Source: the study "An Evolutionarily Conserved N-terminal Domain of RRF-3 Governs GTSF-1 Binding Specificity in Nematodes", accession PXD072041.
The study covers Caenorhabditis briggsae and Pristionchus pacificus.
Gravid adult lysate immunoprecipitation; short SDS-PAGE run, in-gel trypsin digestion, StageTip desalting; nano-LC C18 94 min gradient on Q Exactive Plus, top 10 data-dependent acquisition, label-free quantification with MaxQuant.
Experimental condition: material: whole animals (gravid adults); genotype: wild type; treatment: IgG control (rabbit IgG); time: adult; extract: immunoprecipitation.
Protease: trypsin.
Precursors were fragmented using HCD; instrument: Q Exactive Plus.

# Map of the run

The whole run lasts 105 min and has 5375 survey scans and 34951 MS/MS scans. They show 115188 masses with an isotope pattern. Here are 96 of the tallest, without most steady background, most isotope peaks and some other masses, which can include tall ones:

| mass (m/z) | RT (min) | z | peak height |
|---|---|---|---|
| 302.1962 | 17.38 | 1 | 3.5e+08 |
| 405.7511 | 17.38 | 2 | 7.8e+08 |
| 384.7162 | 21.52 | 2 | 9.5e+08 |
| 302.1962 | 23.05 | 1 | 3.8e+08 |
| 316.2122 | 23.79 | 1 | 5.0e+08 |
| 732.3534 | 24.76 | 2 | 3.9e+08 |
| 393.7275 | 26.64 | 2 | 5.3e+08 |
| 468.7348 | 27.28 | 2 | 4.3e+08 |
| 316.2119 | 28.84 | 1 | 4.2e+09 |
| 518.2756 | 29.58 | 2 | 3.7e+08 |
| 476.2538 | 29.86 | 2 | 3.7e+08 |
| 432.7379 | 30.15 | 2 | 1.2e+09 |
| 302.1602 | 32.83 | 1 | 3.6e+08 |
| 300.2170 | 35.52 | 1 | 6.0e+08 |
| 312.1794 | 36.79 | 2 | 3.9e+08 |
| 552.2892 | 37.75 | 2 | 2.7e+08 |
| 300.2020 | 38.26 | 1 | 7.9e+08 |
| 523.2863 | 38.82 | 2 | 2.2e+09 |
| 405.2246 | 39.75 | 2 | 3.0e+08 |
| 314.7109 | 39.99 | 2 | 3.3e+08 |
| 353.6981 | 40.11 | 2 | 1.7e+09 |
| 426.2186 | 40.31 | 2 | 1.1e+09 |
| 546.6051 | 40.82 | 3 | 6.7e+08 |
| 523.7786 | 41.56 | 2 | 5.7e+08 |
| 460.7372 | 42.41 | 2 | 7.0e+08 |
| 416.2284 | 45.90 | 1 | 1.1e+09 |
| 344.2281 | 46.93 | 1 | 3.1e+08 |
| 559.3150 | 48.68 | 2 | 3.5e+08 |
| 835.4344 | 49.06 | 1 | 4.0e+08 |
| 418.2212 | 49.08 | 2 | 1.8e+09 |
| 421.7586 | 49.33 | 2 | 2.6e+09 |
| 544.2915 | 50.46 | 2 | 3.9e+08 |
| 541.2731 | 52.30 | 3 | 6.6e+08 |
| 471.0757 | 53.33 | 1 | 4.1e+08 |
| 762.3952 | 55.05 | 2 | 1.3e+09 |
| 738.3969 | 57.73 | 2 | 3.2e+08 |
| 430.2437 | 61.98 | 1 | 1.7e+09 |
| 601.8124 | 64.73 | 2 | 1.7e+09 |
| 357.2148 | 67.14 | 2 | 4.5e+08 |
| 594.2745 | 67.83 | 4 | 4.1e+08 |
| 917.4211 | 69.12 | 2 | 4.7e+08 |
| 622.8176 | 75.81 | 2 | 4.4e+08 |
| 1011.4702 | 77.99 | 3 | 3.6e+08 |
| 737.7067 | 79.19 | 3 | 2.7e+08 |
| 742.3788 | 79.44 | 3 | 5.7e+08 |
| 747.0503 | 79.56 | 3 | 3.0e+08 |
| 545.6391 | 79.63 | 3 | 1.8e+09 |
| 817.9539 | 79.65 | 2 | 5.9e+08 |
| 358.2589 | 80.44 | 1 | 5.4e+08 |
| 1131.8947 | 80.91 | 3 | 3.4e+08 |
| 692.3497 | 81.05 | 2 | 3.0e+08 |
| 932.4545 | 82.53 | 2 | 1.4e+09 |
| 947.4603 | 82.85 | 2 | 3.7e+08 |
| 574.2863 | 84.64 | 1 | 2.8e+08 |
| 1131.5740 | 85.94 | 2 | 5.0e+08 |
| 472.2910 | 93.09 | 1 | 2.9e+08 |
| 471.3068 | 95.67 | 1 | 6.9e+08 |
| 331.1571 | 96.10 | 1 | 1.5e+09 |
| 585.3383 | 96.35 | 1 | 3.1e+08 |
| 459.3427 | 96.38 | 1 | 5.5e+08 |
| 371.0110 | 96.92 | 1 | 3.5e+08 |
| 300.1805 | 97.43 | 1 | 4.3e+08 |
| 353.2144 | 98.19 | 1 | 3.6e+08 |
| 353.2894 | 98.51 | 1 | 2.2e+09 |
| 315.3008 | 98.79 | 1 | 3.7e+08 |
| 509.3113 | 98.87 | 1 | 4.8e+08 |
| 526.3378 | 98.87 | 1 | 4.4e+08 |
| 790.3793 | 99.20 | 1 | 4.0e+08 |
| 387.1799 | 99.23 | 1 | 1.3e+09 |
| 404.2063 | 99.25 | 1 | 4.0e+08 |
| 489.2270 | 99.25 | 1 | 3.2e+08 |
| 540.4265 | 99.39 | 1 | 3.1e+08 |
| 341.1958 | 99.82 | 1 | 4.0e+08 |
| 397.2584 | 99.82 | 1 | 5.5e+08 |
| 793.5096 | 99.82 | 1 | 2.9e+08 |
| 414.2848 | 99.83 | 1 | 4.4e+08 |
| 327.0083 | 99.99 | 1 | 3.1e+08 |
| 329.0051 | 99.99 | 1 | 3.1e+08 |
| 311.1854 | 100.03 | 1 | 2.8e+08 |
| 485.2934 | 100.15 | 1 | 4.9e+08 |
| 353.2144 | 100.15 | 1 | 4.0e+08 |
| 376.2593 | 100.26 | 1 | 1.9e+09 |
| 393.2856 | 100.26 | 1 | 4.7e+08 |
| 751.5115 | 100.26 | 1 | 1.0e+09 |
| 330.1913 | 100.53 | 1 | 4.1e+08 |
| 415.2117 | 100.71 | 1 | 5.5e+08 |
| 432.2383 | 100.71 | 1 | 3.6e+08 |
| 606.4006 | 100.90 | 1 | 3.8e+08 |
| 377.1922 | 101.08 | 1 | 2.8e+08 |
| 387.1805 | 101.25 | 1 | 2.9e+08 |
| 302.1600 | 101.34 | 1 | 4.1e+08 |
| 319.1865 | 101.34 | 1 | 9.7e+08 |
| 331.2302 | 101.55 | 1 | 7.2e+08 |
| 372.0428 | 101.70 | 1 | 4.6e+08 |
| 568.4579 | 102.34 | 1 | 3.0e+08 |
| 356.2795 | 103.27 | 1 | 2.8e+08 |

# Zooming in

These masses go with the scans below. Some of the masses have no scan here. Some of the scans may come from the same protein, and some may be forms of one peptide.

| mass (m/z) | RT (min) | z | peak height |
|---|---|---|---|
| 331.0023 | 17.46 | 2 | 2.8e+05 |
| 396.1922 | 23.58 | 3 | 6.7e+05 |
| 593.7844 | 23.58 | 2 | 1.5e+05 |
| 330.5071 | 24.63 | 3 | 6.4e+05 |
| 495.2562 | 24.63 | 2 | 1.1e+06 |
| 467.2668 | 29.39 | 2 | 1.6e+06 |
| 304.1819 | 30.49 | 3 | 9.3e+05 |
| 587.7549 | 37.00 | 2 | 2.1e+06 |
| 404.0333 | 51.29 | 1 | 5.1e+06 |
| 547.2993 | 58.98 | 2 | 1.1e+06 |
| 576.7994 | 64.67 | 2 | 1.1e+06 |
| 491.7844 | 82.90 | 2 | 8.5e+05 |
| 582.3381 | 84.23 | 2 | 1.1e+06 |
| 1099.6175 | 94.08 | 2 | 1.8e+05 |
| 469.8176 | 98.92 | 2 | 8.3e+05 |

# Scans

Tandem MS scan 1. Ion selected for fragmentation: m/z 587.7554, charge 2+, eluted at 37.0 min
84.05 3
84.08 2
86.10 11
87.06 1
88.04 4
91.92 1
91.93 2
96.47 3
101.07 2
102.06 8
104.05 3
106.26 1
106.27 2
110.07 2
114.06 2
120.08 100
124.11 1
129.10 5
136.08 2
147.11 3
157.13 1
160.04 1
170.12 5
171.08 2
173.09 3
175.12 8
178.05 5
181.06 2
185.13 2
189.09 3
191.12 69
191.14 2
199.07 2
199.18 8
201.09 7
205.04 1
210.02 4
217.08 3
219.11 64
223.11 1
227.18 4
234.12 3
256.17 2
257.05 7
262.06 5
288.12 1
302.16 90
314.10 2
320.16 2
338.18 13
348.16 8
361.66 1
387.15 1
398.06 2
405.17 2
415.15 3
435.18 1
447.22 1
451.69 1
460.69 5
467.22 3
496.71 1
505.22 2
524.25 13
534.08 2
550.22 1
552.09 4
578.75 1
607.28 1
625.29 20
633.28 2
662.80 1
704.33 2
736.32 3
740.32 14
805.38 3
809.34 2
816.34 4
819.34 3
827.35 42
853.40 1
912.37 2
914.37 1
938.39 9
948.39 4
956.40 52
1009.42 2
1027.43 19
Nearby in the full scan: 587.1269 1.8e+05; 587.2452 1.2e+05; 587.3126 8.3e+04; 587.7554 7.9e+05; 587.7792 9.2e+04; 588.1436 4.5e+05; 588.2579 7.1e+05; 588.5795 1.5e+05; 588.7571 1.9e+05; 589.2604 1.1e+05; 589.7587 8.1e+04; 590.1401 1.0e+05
Labelled peaks:
y1 175.12
y6 827.35
y7 956.40
y8 1027.43
b2 219.11
b3 348.16
y6-H2O 809.34
y6-H2O++ 405.17
y7-H2O 938.39
y8-H2O 1009.42
y8-H2O++ 505.22
a2 191.12
a3 320.16
prec-H2O++ 578.75
AE-CO internal 173.09
AE internal 201.09
imm E-H2O 84.05
imm D 88.04
imm Q 101.07
imm E 102.06
imm M 104.05
imm F 120.08
Call: FAEFDQMMR [about even, 40%]; else something else [about even, 60%]

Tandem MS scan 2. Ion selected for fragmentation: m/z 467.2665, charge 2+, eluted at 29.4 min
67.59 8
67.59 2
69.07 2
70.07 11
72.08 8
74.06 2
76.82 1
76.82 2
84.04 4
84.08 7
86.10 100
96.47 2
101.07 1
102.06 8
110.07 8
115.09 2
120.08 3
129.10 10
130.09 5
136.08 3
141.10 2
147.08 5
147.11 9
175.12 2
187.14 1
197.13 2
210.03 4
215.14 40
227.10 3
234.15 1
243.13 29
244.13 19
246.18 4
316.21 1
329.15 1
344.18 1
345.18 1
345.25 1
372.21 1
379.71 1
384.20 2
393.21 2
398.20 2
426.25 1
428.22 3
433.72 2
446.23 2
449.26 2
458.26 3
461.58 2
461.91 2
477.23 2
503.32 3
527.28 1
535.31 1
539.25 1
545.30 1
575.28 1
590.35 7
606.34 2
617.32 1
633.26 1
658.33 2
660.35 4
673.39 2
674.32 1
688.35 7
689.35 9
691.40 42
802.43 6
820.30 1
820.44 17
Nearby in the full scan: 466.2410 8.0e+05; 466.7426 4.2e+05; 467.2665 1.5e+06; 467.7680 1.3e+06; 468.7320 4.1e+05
Labelled peaks:
y1 147.11
y2 246.18
y3 345.25
y5 503.32
y6 590.35
y7 691.40
y8 820.44
b2 243.13
b3 344.18
b7 688.35
y1-H2O 129.10
y1-NH3 130.09
y7-H2O 673.39
y8-H2O 802.43
a2 215.14
a7 660.35
prec-H2O++ 458.26
SGTV internal 345.18
imm V 72.08
imm T 74.06
imm E-H2O 84.04
imm K-NH3 84.08
imm L/I 86.10
imm E 102.06
Call: IETSGTVVK [almost certain, 99%]

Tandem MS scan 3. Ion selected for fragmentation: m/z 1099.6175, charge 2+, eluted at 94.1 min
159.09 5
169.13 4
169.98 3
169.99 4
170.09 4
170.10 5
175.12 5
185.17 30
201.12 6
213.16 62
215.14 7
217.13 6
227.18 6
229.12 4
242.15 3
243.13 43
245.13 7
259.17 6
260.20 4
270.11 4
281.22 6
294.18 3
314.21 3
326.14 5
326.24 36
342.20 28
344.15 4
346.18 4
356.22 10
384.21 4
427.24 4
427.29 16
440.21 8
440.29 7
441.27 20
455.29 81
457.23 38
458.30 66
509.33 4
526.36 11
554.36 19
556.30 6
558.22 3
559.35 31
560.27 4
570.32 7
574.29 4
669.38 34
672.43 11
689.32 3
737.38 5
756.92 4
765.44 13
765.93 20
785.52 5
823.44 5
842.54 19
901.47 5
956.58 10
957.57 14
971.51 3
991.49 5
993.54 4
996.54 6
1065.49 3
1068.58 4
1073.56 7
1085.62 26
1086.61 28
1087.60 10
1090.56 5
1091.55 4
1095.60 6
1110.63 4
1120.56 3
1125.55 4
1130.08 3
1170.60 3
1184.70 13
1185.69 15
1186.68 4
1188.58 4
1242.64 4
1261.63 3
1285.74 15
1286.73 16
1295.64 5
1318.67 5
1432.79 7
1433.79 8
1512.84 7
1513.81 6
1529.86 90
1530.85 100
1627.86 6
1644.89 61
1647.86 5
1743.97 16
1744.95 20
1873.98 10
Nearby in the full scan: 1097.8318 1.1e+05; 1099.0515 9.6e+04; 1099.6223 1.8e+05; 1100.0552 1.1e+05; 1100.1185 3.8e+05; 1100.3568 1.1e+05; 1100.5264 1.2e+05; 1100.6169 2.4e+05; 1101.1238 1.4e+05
Labelled peaks:
y2 260.20
y4 458.30
y5 559.35
y6 672.43
y7 785.52
y8 842.54
y9 956.58
y10 1085.62
y11 1184.70
y12 1285.74
y13 1432.79
y14 1529.86
y14++ 765.44
y15 1644.89
y16 1743.97
y18++ 993.54
b2 213.16
b3 326.24
b4 455.29
b5 554.36
b6 669.38
y4-H2O 440.29
y4-NH3 441.27
y14-NH3 1512.84
y14-NH3++ 756.92
y15-NH3 1627.86
b9-H2O 996.54
b10-H2O 1095.60
a2 185.17
a4 427.29
a5 526.36
TV internal 201.12
LT internal 215.14
PF-CO internal 217.13
IL internal 227.18
EV internal 229.12
LE internal 243.13
PF internal 245.13
EVD-H2O internal 326.14
LEV internal 342.20
EVD internal 344.15
PFT internal 346.18
ILE internal 356.22
LEVD internal 457.23
PFTVE internal 574.29
y14++ iso1 765.93
y13 iso1 1433.79
y14 iso1 1530.85
Call: VILEVDPFTVENGLLTPTLK [almost certain, 99%]

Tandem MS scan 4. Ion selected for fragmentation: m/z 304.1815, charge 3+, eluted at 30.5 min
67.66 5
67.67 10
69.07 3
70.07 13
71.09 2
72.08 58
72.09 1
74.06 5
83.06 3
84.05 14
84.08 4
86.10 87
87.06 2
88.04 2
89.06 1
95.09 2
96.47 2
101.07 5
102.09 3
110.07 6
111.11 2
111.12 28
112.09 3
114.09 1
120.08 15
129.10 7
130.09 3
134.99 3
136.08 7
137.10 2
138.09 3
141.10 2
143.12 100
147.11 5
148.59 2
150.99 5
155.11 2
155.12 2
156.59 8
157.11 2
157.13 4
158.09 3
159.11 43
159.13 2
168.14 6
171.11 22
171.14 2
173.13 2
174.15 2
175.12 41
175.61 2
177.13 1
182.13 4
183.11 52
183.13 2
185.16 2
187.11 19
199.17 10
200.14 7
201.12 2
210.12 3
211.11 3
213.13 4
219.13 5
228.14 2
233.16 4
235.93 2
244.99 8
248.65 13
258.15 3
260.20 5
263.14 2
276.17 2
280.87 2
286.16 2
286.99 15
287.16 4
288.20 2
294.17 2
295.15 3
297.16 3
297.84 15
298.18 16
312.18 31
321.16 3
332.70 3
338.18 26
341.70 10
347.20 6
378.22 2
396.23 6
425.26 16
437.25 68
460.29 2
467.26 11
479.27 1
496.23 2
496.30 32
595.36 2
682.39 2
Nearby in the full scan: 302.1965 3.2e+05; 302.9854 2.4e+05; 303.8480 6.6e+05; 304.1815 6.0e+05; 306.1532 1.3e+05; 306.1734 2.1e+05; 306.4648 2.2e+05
Labelled peaks:
y1 175.12
y2 312.18
y2++ 156.59
y3 425.26
y3++ 213.13
y4 496.30
y4++ 248.65
y5 595.36
y6 682.39
y6++ 341.70
b2 228.14
y1-H2O 157.11
y1-NH3 158.09
y2-H2O 294.17
y2-NH3 295.15
y4-NH3 479.27
y6-H2O++ 332.70
b2-H2O 210.12
b2-NH3 211.11
b3-H2O 297.16
b4-H2O 396.23
b5-H2O 467.26
a1 101.07
a2 200.14
prec-H2O+++ 297.84
SVA internal 258.15
imm V 72.08
imm Q-NH3 84.05
imm L/I 86.10
imm H 110.07
imm R-NH3 112.09
prec-H2O+++ iso1 298.18
Call: QVSVAIHR at M+1 [almost certain, 99%]

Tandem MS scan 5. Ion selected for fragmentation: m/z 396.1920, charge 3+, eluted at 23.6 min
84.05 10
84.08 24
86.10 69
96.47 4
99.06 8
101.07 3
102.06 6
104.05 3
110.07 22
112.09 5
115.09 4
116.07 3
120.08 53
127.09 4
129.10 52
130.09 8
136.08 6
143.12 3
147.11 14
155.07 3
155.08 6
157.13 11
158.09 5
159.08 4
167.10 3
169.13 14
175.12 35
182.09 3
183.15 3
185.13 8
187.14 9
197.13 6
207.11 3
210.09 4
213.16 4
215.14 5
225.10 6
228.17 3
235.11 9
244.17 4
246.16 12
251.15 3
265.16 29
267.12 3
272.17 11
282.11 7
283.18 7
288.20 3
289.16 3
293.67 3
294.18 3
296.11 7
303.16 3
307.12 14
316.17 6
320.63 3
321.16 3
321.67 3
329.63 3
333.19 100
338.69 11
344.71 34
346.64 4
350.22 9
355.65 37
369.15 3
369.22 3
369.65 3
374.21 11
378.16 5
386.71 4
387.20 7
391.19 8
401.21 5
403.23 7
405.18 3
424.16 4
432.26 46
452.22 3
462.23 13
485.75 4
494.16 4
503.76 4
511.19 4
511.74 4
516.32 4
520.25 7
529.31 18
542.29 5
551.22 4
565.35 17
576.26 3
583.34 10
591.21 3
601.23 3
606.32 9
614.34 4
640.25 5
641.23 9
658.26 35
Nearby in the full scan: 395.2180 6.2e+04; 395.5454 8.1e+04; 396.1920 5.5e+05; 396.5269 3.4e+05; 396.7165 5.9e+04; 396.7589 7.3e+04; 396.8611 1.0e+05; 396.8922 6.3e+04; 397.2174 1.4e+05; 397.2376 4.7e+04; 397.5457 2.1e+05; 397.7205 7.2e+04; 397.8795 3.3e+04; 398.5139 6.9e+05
Labelled peaks:
y1 175.12
y2 246.16
y3 333.19
y3++ 167.10
y4 432.26
y5 529.31
y5++ 265.16
y6++ 293.67
y10++ 520.25
b2 235.11
b5 601.23
b6 658.26
b6++ 329.63
b7++ 378.16
y1-NH3 158.09
y3-NH3 316.17
y10-NH3++ 511.74
b6-H2O 640.25
b6-NH3 641.23
b6-H2O++ 320.63
b7-H2O++ 369.15
b7-NH3++ 369.65
a2 207.11
GP-CO internal 127.09
GP internal 155.08
SA internal 159.08
PV-CO internal 169.13
PV internal 197.13
SH internal 225.10
HDNG internal 424.16
imm H 110.07
imm R-NH3 112.09
imm F 120.08
Call: FSHDNGPVSAR [almost certain, 99%]

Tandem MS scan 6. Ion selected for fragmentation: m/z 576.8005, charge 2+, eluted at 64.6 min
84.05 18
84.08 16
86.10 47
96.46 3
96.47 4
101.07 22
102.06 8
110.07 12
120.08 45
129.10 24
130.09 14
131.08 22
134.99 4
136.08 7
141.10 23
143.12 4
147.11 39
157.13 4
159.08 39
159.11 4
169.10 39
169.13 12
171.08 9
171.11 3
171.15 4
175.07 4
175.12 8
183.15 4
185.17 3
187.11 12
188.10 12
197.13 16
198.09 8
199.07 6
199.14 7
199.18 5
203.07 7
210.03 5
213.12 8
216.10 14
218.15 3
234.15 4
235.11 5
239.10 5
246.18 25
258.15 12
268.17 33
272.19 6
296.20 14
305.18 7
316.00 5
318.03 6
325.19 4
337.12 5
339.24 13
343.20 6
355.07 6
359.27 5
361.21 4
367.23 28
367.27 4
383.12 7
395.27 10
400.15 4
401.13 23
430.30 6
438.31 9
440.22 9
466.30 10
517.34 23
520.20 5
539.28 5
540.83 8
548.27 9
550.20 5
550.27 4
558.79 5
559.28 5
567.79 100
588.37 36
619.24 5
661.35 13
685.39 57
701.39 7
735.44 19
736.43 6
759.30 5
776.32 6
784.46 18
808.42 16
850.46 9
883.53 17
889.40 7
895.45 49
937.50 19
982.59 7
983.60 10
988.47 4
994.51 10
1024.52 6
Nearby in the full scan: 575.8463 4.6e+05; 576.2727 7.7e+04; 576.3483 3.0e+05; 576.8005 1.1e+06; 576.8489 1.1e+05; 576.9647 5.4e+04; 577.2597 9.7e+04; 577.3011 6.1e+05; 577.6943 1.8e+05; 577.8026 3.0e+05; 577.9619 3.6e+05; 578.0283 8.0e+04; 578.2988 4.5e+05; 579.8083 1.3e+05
Labelled peaks:
y1 147.11
y2 246.18
y3 359.27
y4 430.30
y5 517.34
y6 588.37
y7 735.44
y8 850.46
y9 937.50
y10 1024.52
b2 216.10
y1-H2O 129.10
y1-NH3 130.09
b2-H2O 198.09
b2-NH3 199.07
b4-H2O 400.15
b4-NH3 401.13
b6-NH3 619.24
b8-H2O 776.32
b9-H2O 889.40
b10-H2O 988.47
a1 101.07
a2 188.10
prec-H2O++ 567.79
ASAL internal 343.20
imm Q-NH3 84.05
imm K-NH3 84.08
imm L/I 86.10
imm F 120.08
Call: QSSDFASALVK [almost certain, 99%]

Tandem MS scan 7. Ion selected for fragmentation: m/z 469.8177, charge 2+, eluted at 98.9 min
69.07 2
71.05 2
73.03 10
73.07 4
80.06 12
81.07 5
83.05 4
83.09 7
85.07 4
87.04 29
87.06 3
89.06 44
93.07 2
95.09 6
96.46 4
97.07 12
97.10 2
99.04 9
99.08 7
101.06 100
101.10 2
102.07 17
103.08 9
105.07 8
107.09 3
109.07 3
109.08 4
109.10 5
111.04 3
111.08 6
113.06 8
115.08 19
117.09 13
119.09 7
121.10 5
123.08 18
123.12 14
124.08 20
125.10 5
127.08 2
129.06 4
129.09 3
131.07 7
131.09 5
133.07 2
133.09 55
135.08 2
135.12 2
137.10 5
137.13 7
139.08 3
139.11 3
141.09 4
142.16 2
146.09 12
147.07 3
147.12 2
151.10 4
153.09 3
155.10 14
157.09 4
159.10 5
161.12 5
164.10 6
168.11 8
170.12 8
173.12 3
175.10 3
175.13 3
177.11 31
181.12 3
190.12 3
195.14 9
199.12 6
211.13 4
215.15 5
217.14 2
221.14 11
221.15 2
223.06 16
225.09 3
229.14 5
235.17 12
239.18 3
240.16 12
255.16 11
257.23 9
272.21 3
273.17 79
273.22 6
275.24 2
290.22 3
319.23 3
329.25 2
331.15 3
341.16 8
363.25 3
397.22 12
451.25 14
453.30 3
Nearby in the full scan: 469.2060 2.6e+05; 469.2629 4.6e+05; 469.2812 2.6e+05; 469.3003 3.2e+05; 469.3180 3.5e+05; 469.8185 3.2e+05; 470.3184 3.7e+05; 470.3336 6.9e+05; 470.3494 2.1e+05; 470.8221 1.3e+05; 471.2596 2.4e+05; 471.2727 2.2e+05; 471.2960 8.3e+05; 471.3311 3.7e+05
Labelled peaks: no assignments
Call: unknown

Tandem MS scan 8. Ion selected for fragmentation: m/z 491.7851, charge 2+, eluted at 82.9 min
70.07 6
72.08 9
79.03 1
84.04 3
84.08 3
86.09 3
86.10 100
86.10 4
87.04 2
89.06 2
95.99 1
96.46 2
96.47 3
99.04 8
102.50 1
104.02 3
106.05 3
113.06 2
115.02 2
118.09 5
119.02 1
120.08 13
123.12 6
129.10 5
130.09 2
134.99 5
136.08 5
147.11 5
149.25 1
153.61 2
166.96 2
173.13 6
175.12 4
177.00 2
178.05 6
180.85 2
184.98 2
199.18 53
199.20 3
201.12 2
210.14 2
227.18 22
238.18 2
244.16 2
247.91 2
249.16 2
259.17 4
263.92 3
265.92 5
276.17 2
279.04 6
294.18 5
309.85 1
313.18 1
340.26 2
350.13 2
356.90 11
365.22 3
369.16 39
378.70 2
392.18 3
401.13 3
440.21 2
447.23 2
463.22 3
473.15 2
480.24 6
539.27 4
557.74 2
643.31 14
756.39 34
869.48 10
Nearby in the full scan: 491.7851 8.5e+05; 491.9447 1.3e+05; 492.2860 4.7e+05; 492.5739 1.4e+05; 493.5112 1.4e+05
Labelled peaks:
y1 147.11
y3 365.22
y4 480.24
y5 643.31
y6 756.39
y6++ 378.70
y7 869.48
b2 227.18
b3 340.26
y1-H2O 129.10
y1-NH3 130.09
y2-NH3 201.12
y4-NH3 463.22
a2 199.18
IYD internal 392.18
imm K-NH3 84.08
imm L/I 86.10
imm F 120.08
imm Y 136.08
Call: LIIYDFAK [highly likely, 90%]

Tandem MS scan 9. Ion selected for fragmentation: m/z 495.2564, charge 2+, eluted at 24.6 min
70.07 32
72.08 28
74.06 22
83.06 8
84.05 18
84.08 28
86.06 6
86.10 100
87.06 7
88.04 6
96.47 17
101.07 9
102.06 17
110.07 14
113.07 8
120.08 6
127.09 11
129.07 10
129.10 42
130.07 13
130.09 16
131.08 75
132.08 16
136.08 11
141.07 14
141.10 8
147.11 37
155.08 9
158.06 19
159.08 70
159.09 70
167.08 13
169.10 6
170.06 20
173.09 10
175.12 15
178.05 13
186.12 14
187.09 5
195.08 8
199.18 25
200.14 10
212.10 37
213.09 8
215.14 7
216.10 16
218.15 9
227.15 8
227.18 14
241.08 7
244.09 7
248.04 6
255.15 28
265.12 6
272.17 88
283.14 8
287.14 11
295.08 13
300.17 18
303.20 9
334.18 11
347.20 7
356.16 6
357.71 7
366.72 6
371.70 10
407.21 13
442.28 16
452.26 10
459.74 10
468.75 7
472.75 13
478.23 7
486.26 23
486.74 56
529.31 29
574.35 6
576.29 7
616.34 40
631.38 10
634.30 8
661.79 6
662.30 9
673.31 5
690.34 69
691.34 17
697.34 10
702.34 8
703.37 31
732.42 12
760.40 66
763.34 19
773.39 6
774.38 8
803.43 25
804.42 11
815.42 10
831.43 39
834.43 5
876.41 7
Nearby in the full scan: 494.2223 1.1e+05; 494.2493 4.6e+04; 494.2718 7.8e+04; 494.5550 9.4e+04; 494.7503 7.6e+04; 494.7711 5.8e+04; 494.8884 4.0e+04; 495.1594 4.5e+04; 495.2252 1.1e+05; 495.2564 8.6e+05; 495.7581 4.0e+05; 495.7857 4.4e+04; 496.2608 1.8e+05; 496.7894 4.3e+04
Labelled peaks:
y1 175.12
y2 272.17
y4 442.28
y5 529.31
y6 616.34
y7 703.37
y8 760.40
y9 831.43
y10++ 459.74
b2 159.08
b4 287.14
y2-NH3 255.15
y8-H2O++ 371.70
y9-H2O++ 407.21
b2-H2O 141.07
b3-H2O 212.10
b5-H2O 356.16
a2 131.08
prec-NH3++ 486.74
AG-CO internal 101.07
AG internal 129.07
SAG internal 216.10
imm P 70.07
imm L/I 86.10
Call: ASAGSSSGLPR [almost certain, 99%]

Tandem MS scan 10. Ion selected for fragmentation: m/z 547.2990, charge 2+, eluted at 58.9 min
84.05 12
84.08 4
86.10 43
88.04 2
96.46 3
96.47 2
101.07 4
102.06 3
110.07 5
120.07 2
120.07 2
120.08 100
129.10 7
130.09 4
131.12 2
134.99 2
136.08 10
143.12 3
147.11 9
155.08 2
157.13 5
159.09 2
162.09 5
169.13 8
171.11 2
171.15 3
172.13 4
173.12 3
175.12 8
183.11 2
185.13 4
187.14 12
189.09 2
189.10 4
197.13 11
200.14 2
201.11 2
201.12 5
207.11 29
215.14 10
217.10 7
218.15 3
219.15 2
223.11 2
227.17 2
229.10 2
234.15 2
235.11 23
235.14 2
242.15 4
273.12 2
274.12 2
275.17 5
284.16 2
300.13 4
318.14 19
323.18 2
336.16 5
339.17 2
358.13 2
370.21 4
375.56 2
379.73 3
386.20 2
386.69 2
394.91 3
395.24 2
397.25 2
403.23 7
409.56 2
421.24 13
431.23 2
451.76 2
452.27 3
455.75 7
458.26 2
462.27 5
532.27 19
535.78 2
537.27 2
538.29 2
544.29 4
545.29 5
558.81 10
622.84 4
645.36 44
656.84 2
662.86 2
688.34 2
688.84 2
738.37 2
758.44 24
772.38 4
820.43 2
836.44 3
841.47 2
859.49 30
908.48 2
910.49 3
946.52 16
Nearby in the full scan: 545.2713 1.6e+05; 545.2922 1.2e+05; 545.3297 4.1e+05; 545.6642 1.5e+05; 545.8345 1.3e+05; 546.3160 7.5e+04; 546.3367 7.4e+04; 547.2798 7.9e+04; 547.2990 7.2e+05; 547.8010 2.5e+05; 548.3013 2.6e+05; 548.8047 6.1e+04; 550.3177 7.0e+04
Labelled peaks:
y1 147.11
y2 218.15
y3 275.17
y4 403.23
y5 532.27
y6 645.36
y6++ 323.18
y7 758.44
y7++ 379.73
y8 859.49
y9 946.52
b2 235.11
b3 336.16
y1-H2O 129.10
y1-NH3 130.09
y2-H2O 200.14
y2-NH3 201.12
y4-NH3 386.20
y8-H2O++ 421.24
b2-H2O 217.10
b3-H2O 318.14
b4-H2O 431.23
a2 207.11
prec-H2O++ 538.29
TL-CO internal 187.14
ST internal 189.09
TL-H2O internal 197.13
TL internal 215.14
LL internal 227.17
imm E-H2O 84.05
imm K-NH3 84.08
imm L/I 86.10
imm Q 101.07
imm E 102.06
imm F 120.08
Call: FSTLLEQGAK [almost certain, 99%]

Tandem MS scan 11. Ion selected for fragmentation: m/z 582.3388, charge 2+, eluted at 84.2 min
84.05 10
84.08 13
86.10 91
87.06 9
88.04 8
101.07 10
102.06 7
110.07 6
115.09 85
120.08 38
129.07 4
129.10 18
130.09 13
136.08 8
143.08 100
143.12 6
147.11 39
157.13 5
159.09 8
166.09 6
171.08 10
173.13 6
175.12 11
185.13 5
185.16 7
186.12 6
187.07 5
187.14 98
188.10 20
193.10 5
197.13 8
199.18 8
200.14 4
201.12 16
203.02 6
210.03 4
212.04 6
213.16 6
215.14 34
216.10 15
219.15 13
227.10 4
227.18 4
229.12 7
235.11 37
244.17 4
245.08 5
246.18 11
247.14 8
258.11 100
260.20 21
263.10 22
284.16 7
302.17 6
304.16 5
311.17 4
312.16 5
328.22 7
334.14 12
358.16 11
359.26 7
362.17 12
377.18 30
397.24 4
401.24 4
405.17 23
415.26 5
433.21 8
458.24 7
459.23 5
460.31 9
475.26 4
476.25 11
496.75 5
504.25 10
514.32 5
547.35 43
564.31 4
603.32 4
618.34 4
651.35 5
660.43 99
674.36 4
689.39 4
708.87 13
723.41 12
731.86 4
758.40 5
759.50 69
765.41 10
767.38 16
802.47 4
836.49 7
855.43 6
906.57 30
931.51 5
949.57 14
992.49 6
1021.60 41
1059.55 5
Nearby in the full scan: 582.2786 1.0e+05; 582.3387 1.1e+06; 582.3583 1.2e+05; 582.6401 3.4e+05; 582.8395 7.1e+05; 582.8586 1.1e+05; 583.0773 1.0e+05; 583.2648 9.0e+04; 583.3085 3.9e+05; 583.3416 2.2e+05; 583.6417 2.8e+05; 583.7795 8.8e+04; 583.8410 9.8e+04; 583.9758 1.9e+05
Labelled peaks:
y1 147.11
y2 246.18
y3 359.26
y4 460.31
y5 547.35
y6 660.43
y7 759.50
y8 906.57
y9 1021.60
b2 143.08
b3 258.11
b4 405.17
b5 504.25
y1-H2O 129.10
y1-NH3 130.09
a2 115.09
a4 377.18
a5 476.25
LS-CO internal 173.13
VL-CO internal 185.16
AD internal 187.07
TL-CO internal 187.14
TL-H2O internal 197.13
LS internal 201.12
VL internal 213.16
TL internal 215.14
FV-CO internal 219.15
DF-CO internal 235.11
FV internal 247.14
DF internal 263.10
LST-H2O internal 284.16
LST internal 302.17
ADF internal 334.14
DFV internal 362.17
VLST internal 401.24
LSTL internal 415.26
ADFV internal 433.21
DFVL internal 475.26
imm K-NH3 84.08
imm L/I 86.10
imm D 88.04
imm F 120.08
Call: AADFVLSTLVK [almost certain, 99%]

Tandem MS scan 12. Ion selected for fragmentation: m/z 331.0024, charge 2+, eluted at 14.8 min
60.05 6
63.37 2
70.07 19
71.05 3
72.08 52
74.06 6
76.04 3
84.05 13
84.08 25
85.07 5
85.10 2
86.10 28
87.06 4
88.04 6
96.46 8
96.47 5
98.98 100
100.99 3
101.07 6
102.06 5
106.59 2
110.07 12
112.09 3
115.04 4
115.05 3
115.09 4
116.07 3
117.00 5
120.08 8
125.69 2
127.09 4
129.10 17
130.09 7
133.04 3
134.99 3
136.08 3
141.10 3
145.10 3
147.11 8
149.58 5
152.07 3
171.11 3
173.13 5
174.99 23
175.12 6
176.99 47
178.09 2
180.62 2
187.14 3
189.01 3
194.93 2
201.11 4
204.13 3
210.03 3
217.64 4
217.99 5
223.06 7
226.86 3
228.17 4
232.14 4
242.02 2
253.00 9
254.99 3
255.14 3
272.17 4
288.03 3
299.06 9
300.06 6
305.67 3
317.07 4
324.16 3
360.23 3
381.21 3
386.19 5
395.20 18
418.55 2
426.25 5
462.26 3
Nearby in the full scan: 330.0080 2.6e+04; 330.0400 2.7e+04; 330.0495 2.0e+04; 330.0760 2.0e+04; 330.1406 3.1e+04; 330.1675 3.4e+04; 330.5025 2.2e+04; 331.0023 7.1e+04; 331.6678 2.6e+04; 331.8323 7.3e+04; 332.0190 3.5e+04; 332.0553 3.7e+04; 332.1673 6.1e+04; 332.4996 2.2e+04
Labelled peaks: no assignments
Call: no peptide assigned

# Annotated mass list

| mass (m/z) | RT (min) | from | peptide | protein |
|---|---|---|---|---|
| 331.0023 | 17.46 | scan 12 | unknown | - |
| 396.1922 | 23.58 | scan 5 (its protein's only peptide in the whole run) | FSHDNGPVSAR | Protein YIF1 (A0A2A6CRF2) (rests on one peptide) |
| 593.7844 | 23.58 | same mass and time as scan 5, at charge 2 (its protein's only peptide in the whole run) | FSHDNGPVSAR | Protein YIF1 (A0A2A6CRF2) (rests on one peptide) |
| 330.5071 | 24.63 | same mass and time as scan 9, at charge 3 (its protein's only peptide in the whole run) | ASAGSSSGLPR | Fitm-2 (A0A2A6BUI1) (rests on one peptide) |
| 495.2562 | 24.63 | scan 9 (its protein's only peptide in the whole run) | ASAGSSSGLPR | Fitm-2 (A0A2A6BUI1) (rests on one peptide) |
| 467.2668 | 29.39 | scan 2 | IETSGTVVK | Long-chain-fatty-acid--CoA ligase (A0A2A6CHU5) |
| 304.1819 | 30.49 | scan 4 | QVSVAIHR at M+1 | Long-chain-fatty-acid--CoA ligase (A0A2A6CHU5) |
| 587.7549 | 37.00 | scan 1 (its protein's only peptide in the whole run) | FAEFDQMMR (only a guess) | Uncharacterized protein (A0AAE9EZX5), if the peptide is right (rests on one peptide) |
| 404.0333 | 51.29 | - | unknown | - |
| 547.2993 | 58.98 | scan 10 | FSTLLEQGAK | Long-chain-fatty-acid--CoA ligase (A0A2A6CHU5) |
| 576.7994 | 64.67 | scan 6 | QSSDFASALVK | Long-chain-fatty-acid--CoA ligase (A0A2A6CHU5) |
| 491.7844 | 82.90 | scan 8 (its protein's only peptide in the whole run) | LIIYDFAK | Protein CBG24565 (A8WKZ5) (rests on one peptide) |
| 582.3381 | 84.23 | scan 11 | AADFVLSTLVK | Long-chain-fatty-acid--CoA ligase (A0A2A6CHU5) |
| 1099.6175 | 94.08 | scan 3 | VILEVDPFTVENGLLTPTLK | Long-chain-fatty-acid--CoA ligase (A0A2A6CHU5) |
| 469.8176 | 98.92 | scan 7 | unknown | - |

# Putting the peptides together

- Scans 2, 3, 4, 6, 10 and 11: 6 peptides of Long-chain-fatty-acid--CoA ligase (WBGene00095812, A0A2A6CHU5, Pristionchus pacificus). These scans cover residues 116-126, 228-245, 372-380, 610-620 and 636-655 of its 679 residues.